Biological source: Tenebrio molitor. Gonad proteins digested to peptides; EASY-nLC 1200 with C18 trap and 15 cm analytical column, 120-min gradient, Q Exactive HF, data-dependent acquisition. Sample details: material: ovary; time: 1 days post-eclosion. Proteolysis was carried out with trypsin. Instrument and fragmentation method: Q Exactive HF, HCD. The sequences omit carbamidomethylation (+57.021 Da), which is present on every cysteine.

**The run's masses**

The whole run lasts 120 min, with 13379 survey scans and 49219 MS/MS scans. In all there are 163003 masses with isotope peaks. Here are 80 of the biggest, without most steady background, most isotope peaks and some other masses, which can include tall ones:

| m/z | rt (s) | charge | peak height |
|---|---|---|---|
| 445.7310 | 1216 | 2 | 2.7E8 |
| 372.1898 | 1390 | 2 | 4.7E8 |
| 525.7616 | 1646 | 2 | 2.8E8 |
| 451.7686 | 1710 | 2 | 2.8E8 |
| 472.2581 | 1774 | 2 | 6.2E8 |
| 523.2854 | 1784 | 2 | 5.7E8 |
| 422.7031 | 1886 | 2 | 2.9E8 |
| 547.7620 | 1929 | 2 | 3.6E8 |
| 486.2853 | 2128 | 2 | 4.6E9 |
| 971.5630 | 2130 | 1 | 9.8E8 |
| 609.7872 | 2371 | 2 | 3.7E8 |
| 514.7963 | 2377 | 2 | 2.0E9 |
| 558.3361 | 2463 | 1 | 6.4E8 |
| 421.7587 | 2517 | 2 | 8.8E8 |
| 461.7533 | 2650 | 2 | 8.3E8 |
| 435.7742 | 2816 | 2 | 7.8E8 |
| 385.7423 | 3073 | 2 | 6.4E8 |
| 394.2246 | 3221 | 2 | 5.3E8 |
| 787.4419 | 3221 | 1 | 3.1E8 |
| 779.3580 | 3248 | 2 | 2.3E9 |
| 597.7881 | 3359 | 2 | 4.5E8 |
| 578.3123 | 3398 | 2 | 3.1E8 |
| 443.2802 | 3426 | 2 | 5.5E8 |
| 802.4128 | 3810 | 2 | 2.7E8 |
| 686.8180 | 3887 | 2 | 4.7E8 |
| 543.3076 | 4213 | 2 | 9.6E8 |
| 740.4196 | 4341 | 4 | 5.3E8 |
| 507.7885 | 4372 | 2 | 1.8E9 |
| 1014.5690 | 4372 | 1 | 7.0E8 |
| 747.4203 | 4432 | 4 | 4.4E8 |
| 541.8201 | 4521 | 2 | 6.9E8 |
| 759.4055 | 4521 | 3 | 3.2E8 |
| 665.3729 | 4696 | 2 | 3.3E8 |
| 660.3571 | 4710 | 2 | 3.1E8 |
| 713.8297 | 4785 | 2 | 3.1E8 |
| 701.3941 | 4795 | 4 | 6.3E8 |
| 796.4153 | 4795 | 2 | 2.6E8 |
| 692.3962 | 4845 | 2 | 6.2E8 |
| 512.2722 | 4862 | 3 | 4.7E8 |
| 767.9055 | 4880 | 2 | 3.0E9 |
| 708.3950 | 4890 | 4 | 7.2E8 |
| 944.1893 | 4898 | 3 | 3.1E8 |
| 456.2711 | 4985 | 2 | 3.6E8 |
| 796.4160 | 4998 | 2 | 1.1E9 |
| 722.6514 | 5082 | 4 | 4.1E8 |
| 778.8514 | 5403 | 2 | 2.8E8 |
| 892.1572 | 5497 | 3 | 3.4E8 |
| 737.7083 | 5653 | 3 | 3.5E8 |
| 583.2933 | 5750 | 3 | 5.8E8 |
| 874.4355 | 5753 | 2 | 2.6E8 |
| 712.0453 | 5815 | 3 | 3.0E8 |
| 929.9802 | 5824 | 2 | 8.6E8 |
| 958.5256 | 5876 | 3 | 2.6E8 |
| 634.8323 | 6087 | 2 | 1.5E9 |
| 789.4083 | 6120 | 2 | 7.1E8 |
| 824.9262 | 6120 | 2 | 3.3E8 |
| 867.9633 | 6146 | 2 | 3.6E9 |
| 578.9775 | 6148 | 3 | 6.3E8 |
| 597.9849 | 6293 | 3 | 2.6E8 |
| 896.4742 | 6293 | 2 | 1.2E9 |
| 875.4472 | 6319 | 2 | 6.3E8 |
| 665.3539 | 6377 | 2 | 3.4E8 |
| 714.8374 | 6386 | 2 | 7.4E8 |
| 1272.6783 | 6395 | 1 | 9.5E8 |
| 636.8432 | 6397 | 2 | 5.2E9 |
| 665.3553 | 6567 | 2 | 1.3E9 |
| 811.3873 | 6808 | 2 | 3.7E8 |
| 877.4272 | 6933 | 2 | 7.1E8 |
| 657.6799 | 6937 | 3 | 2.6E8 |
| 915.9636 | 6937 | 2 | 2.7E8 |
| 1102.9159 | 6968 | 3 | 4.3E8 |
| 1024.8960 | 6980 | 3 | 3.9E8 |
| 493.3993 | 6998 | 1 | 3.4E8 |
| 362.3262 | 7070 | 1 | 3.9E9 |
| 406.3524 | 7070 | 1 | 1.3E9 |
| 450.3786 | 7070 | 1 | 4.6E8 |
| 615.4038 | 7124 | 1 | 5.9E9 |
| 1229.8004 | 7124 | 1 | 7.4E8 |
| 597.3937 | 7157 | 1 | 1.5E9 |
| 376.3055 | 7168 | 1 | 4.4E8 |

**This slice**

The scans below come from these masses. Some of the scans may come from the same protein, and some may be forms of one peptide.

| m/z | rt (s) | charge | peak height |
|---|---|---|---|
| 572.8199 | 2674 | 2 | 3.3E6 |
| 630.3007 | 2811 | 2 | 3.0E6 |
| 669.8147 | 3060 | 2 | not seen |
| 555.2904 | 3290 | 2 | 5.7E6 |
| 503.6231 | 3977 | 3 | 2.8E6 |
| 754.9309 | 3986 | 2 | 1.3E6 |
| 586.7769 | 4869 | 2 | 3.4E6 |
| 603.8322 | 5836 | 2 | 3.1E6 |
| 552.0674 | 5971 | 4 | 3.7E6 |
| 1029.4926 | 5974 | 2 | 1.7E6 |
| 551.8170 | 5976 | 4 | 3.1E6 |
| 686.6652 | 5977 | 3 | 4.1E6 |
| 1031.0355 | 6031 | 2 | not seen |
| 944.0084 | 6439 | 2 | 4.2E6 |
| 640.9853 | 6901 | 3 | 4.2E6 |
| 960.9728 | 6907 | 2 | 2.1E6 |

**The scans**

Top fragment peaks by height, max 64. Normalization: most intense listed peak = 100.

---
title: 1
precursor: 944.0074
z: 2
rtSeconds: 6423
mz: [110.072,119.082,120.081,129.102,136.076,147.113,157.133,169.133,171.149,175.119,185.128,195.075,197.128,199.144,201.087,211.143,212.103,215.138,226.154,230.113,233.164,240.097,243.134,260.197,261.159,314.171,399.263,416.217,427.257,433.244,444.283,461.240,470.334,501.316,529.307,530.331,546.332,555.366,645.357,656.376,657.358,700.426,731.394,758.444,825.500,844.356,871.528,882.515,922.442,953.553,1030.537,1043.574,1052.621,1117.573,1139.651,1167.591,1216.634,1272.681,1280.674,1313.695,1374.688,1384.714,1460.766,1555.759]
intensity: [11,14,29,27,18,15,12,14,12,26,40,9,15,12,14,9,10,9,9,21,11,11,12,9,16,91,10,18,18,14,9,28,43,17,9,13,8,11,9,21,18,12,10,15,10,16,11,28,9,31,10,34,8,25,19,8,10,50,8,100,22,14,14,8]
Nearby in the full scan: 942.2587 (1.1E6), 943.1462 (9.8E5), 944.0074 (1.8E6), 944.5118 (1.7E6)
Explained peaks:
y_1	147.11
y_2	260.20
y_4	470.33
y_6	700.43
y_9	1030.54
y_10	1117.57
y_11	1216.63
y_12	1313.70
y_13	1460.77
b_2	185.13
b_3	314.17
b_4	427.26
y_1-H2O	129.10
a_2	157.13
a_4	399.26
int(AELF)	461.24
Imm-F	120.08
Candidate: IAELFPVSSQDTEPLIK [0.99]
Source protein: T-complex protein 1 subunit epsilon (GEV33_008607, A0A8J6HGA3)

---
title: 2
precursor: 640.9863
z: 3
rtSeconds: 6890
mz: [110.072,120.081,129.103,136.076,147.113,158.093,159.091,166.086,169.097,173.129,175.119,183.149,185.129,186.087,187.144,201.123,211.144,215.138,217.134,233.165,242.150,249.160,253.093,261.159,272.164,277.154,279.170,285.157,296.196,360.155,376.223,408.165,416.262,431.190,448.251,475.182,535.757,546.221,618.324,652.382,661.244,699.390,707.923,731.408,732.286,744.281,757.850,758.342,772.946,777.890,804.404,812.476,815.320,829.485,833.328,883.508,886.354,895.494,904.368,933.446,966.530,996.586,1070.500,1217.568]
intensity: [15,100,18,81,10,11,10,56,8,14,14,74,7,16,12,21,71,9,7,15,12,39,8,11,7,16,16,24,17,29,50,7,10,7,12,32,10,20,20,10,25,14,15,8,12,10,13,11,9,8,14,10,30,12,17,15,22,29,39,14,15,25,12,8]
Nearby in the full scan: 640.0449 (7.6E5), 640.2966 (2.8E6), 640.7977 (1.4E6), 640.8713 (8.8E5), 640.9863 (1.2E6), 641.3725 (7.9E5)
Explained peaks:
y_1	175.12
y_3	416.26
y_5	618.32
y_6	804.40
y_7	933.45
y_8	1070.50
y_8(2+)	535.76
y_9	1217.57
b_2	277.15
y_1-NH3	158.09
y_11-NH3(2+)	757.85
a_2	249.16
Imm-H	110.07
Imm-F	120.08
Imm-Y	136.08
Imm-W	159.09
Candidate: YLIQWFHEWSDLQR [0.99]
Source protein: Uncharacterized protein (GEV33_004996, A0A8J6LF83)

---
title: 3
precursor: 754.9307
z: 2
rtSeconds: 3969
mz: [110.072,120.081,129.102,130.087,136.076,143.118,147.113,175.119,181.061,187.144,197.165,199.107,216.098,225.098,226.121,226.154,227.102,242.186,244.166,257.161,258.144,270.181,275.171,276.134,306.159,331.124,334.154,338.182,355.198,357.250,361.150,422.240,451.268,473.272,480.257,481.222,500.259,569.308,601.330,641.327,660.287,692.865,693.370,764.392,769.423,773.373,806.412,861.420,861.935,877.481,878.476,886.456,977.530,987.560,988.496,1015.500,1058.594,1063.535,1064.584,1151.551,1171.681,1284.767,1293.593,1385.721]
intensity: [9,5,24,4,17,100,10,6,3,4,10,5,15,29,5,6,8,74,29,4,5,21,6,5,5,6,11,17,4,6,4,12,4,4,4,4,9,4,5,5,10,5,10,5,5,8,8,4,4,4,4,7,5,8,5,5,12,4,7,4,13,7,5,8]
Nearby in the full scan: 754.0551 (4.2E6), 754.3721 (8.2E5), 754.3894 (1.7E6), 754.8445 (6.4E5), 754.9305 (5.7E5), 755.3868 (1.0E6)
Explained peaks:
y_1	175.12
y_9	987.56
y_10	1058.59
y_11	1171.68
y_12	1284.77
b_2	225.10
b_3	338.18
b_4	451.27
Imm-H	110.07
Candidate: SHILAAQQIASTIR [0.90]
Source protein: T-complex protein 1 subunit epsilon (GEV33_008607, A0A8J6HGA3)
Apparently also in the isolation window: SQDYELLCPNGGR (2+, m/z 754.84): b_2 216.10, b_3 331.12, y_5 500.26, y_6 660.29, y_7 773.37, y_8 886.46, y_9 1015.50, y_11 1293.59

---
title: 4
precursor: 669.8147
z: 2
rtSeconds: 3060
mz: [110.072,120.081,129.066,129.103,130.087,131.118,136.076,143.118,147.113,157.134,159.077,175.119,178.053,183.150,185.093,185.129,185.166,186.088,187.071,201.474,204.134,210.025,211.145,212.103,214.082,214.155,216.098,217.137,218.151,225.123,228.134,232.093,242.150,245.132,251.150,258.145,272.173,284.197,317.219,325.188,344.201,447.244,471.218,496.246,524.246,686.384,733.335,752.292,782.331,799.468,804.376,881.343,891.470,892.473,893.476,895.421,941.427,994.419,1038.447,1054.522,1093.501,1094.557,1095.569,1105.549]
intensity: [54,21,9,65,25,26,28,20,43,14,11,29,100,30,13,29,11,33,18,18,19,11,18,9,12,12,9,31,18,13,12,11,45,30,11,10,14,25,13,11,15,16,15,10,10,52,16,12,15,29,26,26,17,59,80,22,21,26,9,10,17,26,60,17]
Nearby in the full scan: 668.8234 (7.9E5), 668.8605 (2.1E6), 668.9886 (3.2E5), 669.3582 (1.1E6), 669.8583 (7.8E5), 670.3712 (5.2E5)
Explained peaks:
y_1	175.12
y_7	881.34
y_8	994.42
y_9	1093.50
b_2	245.13
b_3	344.20
a_2	217.14
Candidate: MLVIEECSNSR selected as M+1 [0.80]
Source protein: T-complex protein 1 subunit epsilon (GEV33_008607, A0A8J6HGA3), if the peptide is right

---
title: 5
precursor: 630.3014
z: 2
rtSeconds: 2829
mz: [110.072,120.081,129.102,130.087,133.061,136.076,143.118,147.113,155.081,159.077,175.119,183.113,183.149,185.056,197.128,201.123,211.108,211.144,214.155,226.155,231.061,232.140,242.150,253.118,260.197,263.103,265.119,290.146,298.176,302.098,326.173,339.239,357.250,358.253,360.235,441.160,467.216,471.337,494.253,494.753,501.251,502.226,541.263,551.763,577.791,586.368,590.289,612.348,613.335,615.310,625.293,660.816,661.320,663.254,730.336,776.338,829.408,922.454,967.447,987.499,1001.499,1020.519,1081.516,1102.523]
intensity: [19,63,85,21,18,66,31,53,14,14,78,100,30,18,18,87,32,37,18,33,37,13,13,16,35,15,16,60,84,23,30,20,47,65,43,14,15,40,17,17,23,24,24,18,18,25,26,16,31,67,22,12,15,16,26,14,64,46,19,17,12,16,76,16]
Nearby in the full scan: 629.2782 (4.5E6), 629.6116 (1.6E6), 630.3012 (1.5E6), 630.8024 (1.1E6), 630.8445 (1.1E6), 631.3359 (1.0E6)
Explained peaks: none
Candidate: unknown

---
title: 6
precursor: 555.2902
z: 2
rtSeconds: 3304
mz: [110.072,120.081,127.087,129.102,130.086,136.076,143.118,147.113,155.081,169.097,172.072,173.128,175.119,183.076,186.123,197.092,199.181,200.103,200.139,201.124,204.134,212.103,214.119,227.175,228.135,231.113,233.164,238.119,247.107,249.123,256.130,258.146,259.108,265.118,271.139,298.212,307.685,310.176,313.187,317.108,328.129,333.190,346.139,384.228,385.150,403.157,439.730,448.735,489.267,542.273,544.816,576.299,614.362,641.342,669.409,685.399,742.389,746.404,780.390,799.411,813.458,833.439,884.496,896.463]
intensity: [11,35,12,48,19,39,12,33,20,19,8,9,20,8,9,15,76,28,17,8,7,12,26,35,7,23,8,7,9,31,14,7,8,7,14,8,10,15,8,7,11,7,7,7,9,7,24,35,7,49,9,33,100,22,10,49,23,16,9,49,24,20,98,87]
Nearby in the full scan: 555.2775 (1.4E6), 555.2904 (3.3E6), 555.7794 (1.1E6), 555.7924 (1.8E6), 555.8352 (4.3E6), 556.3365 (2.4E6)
Explained peaks:
y_1	175.12
y_4	542.27
y_5	641.34
y_6	742.39
y_7	799.41
y_8	896.46
y_8(2+)	448.74
b_2	214.12
y_8-H2O(2+)	439.73
b_2-NH3	197.09
a_2	186.12
int(PGT-H2O)	238.12
int(PGT)	256.13
int(GTV)	258.15
Imm-F	120.08
Imm-Y	136.08
Candidate: VNPGTVGFYR [0.99]
Source protein: Puromycin-sensitive aminopeptidase (GEV33_005178, A0A8J6LM15)

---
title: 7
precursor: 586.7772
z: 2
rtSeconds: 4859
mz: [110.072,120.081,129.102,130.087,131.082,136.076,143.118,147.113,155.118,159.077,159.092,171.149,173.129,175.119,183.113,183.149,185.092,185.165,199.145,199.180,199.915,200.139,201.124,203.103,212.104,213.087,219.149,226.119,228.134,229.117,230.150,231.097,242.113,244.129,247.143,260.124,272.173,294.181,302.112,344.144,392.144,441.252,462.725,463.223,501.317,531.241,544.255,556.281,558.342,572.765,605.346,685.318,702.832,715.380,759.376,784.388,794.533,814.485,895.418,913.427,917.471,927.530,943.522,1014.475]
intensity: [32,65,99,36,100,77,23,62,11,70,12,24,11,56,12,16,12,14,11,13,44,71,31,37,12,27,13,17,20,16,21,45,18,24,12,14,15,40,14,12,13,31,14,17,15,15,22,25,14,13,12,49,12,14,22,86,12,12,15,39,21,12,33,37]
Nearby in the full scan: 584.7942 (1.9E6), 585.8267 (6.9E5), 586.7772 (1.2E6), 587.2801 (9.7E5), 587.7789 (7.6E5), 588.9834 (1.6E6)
Explained peaks:
y_1	147.11
y_2	294.18
y_3	441.25
y_4	556.28
y_5	685.32
y_6	784.39
y_7	913.43
y_8	1014.48
b_2	159.08
b_3	260.12
y_1-H2O	129.10
y_1-NH3	130.09
y_7-H2O	895.42
b_3-H2O	242.11
a_2	131.08
int(VED)	344.14
int(EDF)	392.14
Imm-F	120.08
Candidate: SATEVEDFFK [0.99]
Source protein: Puromycin-sensitive aminopeptidase (GEV33_005178, A0A8J6LM15)

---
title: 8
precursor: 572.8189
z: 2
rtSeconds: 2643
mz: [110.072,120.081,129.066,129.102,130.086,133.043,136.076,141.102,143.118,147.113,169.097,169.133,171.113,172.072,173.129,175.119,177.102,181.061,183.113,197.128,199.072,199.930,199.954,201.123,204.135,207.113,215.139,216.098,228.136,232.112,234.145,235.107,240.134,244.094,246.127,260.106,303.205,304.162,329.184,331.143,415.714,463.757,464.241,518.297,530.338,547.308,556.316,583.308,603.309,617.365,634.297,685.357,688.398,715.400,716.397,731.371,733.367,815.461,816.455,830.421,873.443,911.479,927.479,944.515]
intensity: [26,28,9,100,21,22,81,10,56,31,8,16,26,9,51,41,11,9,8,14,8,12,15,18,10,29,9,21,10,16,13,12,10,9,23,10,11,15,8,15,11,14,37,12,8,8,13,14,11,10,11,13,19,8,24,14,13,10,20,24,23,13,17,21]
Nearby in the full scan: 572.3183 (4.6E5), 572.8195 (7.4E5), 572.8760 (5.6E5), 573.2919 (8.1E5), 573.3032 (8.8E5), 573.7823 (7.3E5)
Explained peaks:
y_1	175.12
y_4	518.30
y_5	617.37
y_6	688.40
y_7	816.46
y_8	944.52
b_2	201.12
b_3	329.18
y_8-NH3	927.48
y_8-H2O(2+)	463.76
y_8-NH3(2+)	464.24
b_2-H2O	183.11
a_2	173.13
Candidate: TVQQAVETIR [0.99]
Source protein: Puromycin-sensitive aminopeptidase (GEV33_005178, A0A8J6LM15)

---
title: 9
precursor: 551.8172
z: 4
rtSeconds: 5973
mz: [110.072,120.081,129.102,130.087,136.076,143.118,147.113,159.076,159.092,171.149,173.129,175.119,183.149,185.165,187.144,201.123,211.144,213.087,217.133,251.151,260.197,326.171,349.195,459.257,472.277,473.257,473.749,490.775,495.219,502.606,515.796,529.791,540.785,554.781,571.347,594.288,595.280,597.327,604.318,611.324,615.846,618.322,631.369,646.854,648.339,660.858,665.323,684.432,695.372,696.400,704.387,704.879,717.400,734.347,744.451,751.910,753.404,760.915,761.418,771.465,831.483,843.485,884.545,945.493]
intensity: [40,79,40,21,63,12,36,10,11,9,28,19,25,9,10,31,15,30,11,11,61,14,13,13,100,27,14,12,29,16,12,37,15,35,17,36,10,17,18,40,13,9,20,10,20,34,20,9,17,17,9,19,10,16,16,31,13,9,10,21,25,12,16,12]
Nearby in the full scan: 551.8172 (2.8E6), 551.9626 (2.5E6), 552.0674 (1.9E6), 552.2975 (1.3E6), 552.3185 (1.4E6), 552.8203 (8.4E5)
Explained peaks:
y_1	147.11
y_2	260.20
y_4	472.28
y_5	571.35
y_6	684.43
y_7	771.47
y_8	884.55
b_2	211.14
b_6	696.40
b_9(2+)	529.79
b_10(2+)	611.32
b_11(2+)	660.86
b_12(2+)	717.40
b_13(2+)	760.92
y_1-H2O	129.10
y_1-NH3	130.09
b_13-H2O(2+)	751.91
a_2	183.15
int(TV-CO)	173.13
int(TV)	201.12
int(PD)	213.09
int(PDL)	326.17
Imm-H	110.07
Imm-Y	136.08
b_13(2+) iso1	761.42
Candidate: LPETVRPQHYVLSLVPDLK [0.99]
Source protein: Puromycin-sensitive aminopeptidase (GEV33_005178, A0A8J6LM15)
Apparently also in the isolation window: HLDEVASASLEELIK (3+, m/z 551.96): b_2 251.15, b_4 495.22, b_5 594.29, y_5 631.37, b_6 665.32, y_6 744.45, y_7 831.48

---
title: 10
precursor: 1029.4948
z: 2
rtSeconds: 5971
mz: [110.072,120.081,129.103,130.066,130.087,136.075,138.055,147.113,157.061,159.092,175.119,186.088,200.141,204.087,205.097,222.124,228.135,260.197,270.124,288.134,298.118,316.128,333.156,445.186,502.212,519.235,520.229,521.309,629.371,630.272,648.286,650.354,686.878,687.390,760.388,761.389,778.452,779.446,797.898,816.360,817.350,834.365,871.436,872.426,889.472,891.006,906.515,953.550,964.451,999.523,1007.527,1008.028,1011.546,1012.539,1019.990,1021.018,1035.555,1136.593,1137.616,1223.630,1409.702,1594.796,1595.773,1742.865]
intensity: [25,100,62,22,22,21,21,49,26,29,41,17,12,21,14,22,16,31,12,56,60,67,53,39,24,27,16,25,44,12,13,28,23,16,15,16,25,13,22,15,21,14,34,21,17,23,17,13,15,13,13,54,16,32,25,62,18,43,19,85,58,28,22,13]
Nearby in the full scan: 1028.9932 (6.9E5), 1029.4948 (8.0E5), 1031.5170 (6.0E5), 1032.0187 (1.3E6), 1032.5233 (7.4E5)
Explained peaks:
y_1	147.11
y_2	260.20
y_4	521.31
y_5	650.35
y_6	778.45
y_7	906.52
y_8	1035.56
y_9	1136.59
y_10	1223.63
y_11	1409.70
y_13	1594.80
y_13(2+)	797.90
y_14(2+)	871.44
y_15(2+)	964.45
b_2	316.13
b_4	520.23
b_5	648.29
b_6	834.37
y_1-H2O	129.10
y_1-NH3	130.09
y_7-NH3	889.47
y_12-H2O(2+)	760.39
b_2-H2O	298.12
b_3-H2O	445.19
b_4-H2O	502.21
b_5-H2O	630.27
b_6-H2O	816.36
b_13-NH3(2+)	817.35
a_2	288.13
p-H2O(2+)	1019.99
int(GQ)	186.09
int(FG)	205.10
int(FGQ)	333.16
int(WFGQ)	519.24
Imm-F	120.08
Imm-W	159.09
Candidate: EWFGQWSTEQKENFLK selected as M+1 [0.99]
Source protein: Uncharacterized protein (GEV33_004996, A0A8J6LF83)

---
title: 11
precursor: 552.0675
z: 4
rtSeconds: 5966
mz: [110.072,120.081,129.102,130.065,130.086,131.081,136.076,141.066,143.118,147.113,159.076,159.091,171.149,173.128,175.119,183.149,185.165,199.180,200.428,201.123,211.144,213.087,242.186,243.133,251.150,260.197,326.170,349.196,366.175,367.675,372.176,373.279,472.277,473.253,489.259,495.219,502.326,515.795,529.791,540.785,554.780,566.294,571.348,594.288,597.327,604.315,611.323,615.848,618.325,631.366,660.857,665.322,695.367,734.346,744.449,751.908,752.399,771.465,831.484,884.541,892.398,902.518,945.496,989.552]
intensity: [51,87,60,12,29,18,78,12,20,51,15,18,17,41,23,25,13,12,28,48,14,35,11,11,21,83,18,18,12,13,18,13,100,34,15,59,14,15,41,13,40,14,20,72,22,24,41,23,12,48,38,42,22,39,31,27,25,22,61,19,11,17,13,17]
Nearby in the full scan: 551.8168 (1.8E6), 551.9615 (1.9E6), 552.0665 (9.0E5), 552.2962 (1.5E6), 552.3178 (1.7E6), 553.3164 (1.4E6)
Explained peaks:
y_1	147.11
y_2	260.20
y_4	472.28
y_5	571.35
y_7	771.47
y_8	884.54
b_2	211.14
b_9(2+)	529.79
b_10(2+)	611.32
b_11(2+)	660.86
y_1-H2O	129.10
y_1-NH3	130.09
y_2-H2O	242.19
b_13-H2O(2+)	751.91
b_13-NH3(2+)	752.40
a_2	183.15
int(PDL)	326.17
Imm-H	110.07
Imm-Y	136.08
Candidate: LPETVRPQHYVLSLVPDLK selected as M+1 [0.99]
Source protein: Puromycin-sensitive aminopeptidase (GEV33_005178, A0A8J6LM15)

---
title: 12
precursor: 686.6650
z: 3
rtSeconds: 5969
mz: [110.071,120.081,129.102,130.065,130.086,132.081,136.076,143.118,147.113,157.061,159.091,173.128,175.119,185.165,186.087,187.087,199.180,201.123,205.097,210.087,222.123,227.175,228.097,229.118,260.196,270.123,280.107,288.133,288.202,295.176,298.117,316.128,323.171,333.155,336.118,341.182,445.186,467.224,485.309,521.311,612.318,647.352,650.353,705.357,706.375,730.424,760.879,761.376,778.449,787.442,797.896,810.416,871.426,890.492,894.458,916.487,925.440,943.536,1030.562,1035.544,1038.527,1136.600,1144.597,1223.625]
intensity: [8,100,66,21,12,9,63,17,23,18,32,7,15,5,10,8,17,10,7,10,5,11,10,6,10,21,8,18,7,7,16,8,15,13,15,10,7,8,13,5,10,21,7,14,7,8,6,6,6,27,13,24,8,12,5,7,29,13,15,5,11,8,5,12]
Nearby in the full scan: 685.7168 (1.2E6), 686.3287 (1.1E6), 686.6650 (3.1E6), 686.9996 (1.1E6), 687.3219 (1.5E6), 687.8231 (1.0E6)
Explained peaks:
y_1	147.11
y_2	260.20
y_4	521.31
y_5	650.35
y_6	778.45
y_8	1035.54
y_9	1136.60
y_10	1223.63
y_10(2+)	612.32
y_11(2+)	705.36
y_13(2+)	797.90
y_14(2+)	871.43
b_2	316.13
y_1-H2O	129.10
y_1-NH3	130.09
y_12-NH3(2+)	760.88
b_2-H2O	298.12
b_3-H2O	445.19
a_2	288.13
int(FGQ)	333.16
Imm-F	120.08
Imm-W	159.09
y_12-NH3(2+) iso1	761.38
Candidate: EWFGQWSTEQKENFLK selected as M+1 [0.99]
Source protein: Uncharacterized protein (GEV33_004996, A0A8J6LF83)

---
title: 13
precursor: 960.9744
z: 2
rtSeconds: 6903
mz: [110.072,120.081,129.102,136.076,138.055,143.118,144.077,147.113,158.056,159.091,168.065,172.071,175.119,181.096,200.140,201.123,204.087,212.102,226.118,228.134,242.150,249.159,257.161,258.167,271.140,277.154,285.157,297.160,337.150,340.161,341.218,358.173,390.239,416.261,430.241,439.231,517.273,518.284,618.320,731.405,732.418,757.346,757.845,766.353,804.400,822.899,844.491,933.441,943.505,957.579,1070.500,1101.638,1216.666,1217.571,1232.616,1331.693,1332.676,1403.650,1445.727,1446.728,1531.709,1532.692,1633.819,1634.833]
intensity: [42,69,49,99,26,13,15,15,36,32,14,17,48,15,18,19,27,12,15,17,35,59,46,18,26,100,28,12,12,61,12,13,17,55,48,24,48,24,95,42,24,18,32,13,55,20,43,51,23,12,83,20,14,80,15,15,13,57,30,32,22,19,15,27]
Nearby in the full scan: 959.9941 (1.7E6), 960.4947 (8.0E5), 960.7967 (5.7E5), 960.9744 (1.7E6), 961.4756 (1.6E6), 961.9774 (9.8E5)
The same neutral mass as scan 2, at another charge and at about the same time. Shared peaks include that scan's b_2, y_1, y_3, y_5, y_6, y_7, y_8 and y_9.
Explained peaks:
y_1	175.12
y_3	416.26
y_5	618.32
y_6	804.40
y_7	933.44
y_8	1070.50
y_9	1217.57
y_10	1403.65
y_11	1531.71
y_11(2+)	766.35
y_12(2+)	822.90
b_2	277.15
b_3	390.24
y_11-H2O(2+)	757.35
y_11-NH3(2+)	757.85
a_2	249.16
int(IQ)	242.15
Imm-H	110.07
Imm-F	120.08
Imm-Y	136.08
Imm-W	159.09
Candidate: YLIQWFHEWSDLQR [0.99]
Source protein: Uncharacterized protein (GEV33_004996, A0A8J6LF83)

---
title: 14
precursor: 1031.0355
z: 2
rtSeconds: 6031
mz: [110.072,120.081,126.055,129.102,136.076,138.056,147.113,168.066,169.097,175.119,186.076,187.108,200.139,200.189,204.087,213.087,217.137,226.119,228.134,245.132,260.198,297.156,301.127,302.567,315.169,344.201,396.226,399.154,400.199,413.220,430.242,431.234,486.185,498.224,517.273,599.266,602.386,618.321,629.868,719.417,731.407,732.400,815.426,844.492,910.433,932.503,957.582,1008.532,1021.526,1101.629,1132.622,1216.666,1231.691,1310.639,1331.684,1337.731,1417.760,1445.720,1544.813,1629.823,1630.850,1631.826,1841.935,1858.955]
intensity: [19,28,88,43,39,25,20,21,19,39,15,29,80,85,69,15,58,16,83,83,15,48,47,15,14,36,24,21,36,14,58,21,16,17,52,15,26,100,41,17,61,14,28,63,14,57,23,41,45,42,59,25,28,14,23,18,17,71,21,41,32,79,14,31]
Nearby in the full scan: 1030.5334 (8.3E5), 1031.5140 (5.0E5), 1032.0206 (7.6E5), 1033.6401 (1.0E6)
Explained peaks:
y_1	147.11
y_2	260.20
y_6	602.39
y_9	932.50
y_11	1132.62
y_12	1231.69
y_14	1417.76
y_16	1629.82
y_16(2+)	815.43
b_2	245.13
b_3	344.20
b_4	431.23
y_1-H2O	129.10
b_4-H2O	413.22
b_9-H2O	910.43
a_2	217.14
p-H2O(2+)	1021.53
int(VTN-H2O)	297.16
int(VTN)	315.17
int(PDGE)	399.15
int(PDGEV)	498.22
int(PDGEVT)	599.27
Candidate: MLVSPDGEVTVTNDGATILK selected as M+1 [0.99]
Source protein: T-complex protein 1 subunit epsilon (GEV33_008607, A0A8J6HGA3)

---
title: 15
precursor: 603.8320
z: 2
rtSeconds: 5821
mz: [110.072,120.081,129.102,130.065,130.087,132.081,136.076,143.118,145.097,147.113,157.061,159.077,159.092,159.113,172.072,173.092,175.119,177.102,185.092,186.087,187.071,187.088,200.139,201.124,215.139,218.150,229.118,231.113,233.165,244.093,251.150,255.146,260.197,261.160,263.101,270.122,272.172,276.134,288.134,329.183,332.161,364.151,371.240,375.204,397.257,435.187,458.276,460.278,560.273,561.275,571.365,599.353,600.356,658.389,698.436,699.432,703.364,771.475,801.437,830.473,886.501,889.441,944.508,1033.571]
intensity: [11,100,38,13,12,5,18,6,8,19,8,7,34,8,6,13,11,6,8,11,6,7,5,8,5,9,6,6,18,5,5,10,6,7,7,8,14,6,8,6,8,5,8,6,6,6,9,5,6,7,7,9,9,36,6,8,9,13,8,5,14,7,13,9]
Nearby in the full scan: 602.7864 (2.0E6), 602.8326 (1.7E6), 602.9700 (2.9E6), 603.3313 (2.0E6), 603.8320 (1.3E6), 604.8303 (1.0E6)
Explained peaks:
y_1	175.12
y_2	272.17
y_3	371.24
y_4	458.28
y_6	658.39
y_7	771.48
y_8	886.50
y_9	1033.57
b_2	173.09
b_4	435.19
y_2-NH3	255.15
a_2	145.10
int(TFD)	364.15
Imm-F	120.08
Candidate: ATFDISLSVPR selected as M+1 [0.99]
Source protein: Puromycin-sensitive aminopeptidase (GEV33_005178, A0A8J6LM15)

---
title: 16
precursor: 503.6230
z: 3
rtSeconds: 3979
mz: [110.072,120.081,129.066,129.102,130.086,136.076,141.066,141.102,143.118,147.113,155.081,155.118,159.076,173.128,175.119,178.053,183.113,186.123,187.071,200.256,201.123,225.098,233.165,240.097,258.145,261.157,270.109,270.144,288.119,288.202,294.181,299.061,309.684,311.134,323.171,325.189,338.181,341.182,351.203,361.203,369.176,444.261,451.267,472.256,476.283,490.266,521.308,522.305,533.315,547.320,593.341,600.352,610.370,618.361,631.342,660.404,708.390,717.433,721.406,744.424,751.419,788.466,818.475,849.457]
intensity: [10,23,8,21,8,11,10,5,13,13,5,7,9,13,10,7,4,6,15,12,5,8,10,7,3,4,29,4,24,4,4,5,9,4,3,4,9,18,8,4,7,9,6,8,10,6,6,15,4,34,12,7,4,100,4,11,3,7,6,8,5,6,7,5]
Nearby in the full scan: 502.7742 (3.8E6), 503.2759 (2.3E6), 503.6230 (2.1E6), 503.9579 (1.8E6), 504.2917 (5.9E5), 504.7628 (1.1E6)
The same neutral mass as scan 3, at another charge and at about the same time. Recurring here: scan 3's b_2, b_3, b_4 and y_1.
Explained peaks:
y_1	175.12
y_2	288.20
y_4	476.28
y_5	547.32
y_6	660.40
y_7	788.47
b_2	225.10
b_3	338.18
b_4	451.27
b_5	522.31
b_6	593.34
b_7	721.41
b_7(2+)	361.20
b_8	849.46
y_3-H2O(2+)	186.12
Imm-H	110.07
Candidate: SHILAAQQIASTIR [0.99]
Source protein: T-complex protein 1 subunit epsilon (GEV33_008607, A0A8J6HGA3)
Apparently also in the isolation window: ADTVPGLGFK (2+, m/z 502.77): y_1 147.11, b_2 187.07, b_3 288.12, y_2 294.18, y_3 351.20, y_5 521.31, y_6 618.36, y_7 717.43, y_8 818.48

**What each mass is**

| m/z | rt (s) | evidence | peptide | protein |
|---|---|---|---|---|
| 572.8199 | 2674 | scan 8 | TVQQAVETIR | Puromycin-sensitive aminopeptidase (A0A8J6LM15) |
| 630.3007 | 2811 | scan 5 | no label | - |
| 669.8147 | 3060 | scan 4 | MLVIEECSNSR selected as M+1 (uncertain) | T-complex protein 1 subunit epsilon (A0A8J6HGA3), if the peptide is right |
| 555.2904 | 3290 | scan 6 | VNPGTVGFYR | Puromycin-sensitive aminopeptidase (A0A8J6LM15) |
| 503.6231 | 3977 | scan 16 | SHILAAQQIASTIR | T-complex protein 1 subunit epsilon (A0A8J6HGA3) |
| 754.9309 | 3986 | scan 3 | SHILAAQQIASTIR | T-complex protein 1 subunit epsilon (A0A8J6HGA3) |
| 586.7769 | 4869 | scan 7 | SATEVEDFFK | Puromycin-sensitive aminopeptidase (A0A8J6LM15) |
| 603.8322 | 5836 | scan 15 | ATFDISLSVPR selected as M+1 | Puromycin-sensitive aminopeptidase (A0A8J6LM15) |
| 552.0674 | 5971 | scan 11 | LPETVRPQHYVLSLVPDLK selected as M+1 | Puromycin-sensitive aminopeptidase (A0A8J6LM15) |
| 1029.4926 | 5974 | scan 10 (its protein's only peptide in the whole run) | EWFGQWSTEQKENFLK selected as M+1 | Uncharacterized protein (A0A8J6LF83) (rests on one peptide) |
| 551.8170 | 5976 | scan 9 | LPETVRPQHYVLSLVPDLK | Puromycin-sensitive aminopeptidase (A0A8J6LM15) |
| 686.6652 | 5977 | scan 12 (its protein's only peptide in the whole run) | EWFGQWSTEQKENFLK selected as M+1 | Uncharacterized protein (A0A8J6LF83) (rests on one peptide) |
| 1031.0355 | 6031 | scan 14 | MLVSPDGEVTVTNDGATILK selected as M+1 | T-complex protein 1 subunit epsilon (A0A8J6HGA3) |
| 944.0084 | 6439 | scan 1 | IAELFPVSSQDTEPLIK | T-complex protein 1 subunit epsilon (A0A8J6HGA3) |
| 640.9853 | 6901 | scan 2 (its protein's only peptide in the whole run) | YLIQWFHEWSDLQR | Uncharacterized protein (A0A8J6LF83) (rests on one peptide) |
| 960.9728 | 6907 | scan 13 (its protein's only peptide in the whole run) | YLIQWFHEWSDLQR | Uncharacterized protein (A0A8J6LF83) (rests on one peptide) |

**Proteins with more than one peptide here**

- Scans 1, 3, 14 and 16: 3 peptides of T-complex protein 1 subunit epsilon (GEV33_008607, A0A8J6HGA3). These scans cover residues 37-50, 61-80 and 152-168 of its 478 residues. Scan 4 may belong here too.
- Scans 2, 10, 12 and 13: 2 peptides of Uncharacterized protein (GEV33_004996, A0A8J6LF83). These scans cover residues 10-23 and 69-84 of its 120 residues.
- Scans 6, 7, 8, 9, 11 and 15: 5 peptides of Puromycin-sensitive aminopeptidase (GEV33_005178, A0A8J6LM15). These scans cover residues 112-130, 418-428, 796-805, 1076-1085 and 1095-1104 of its 1126 residues.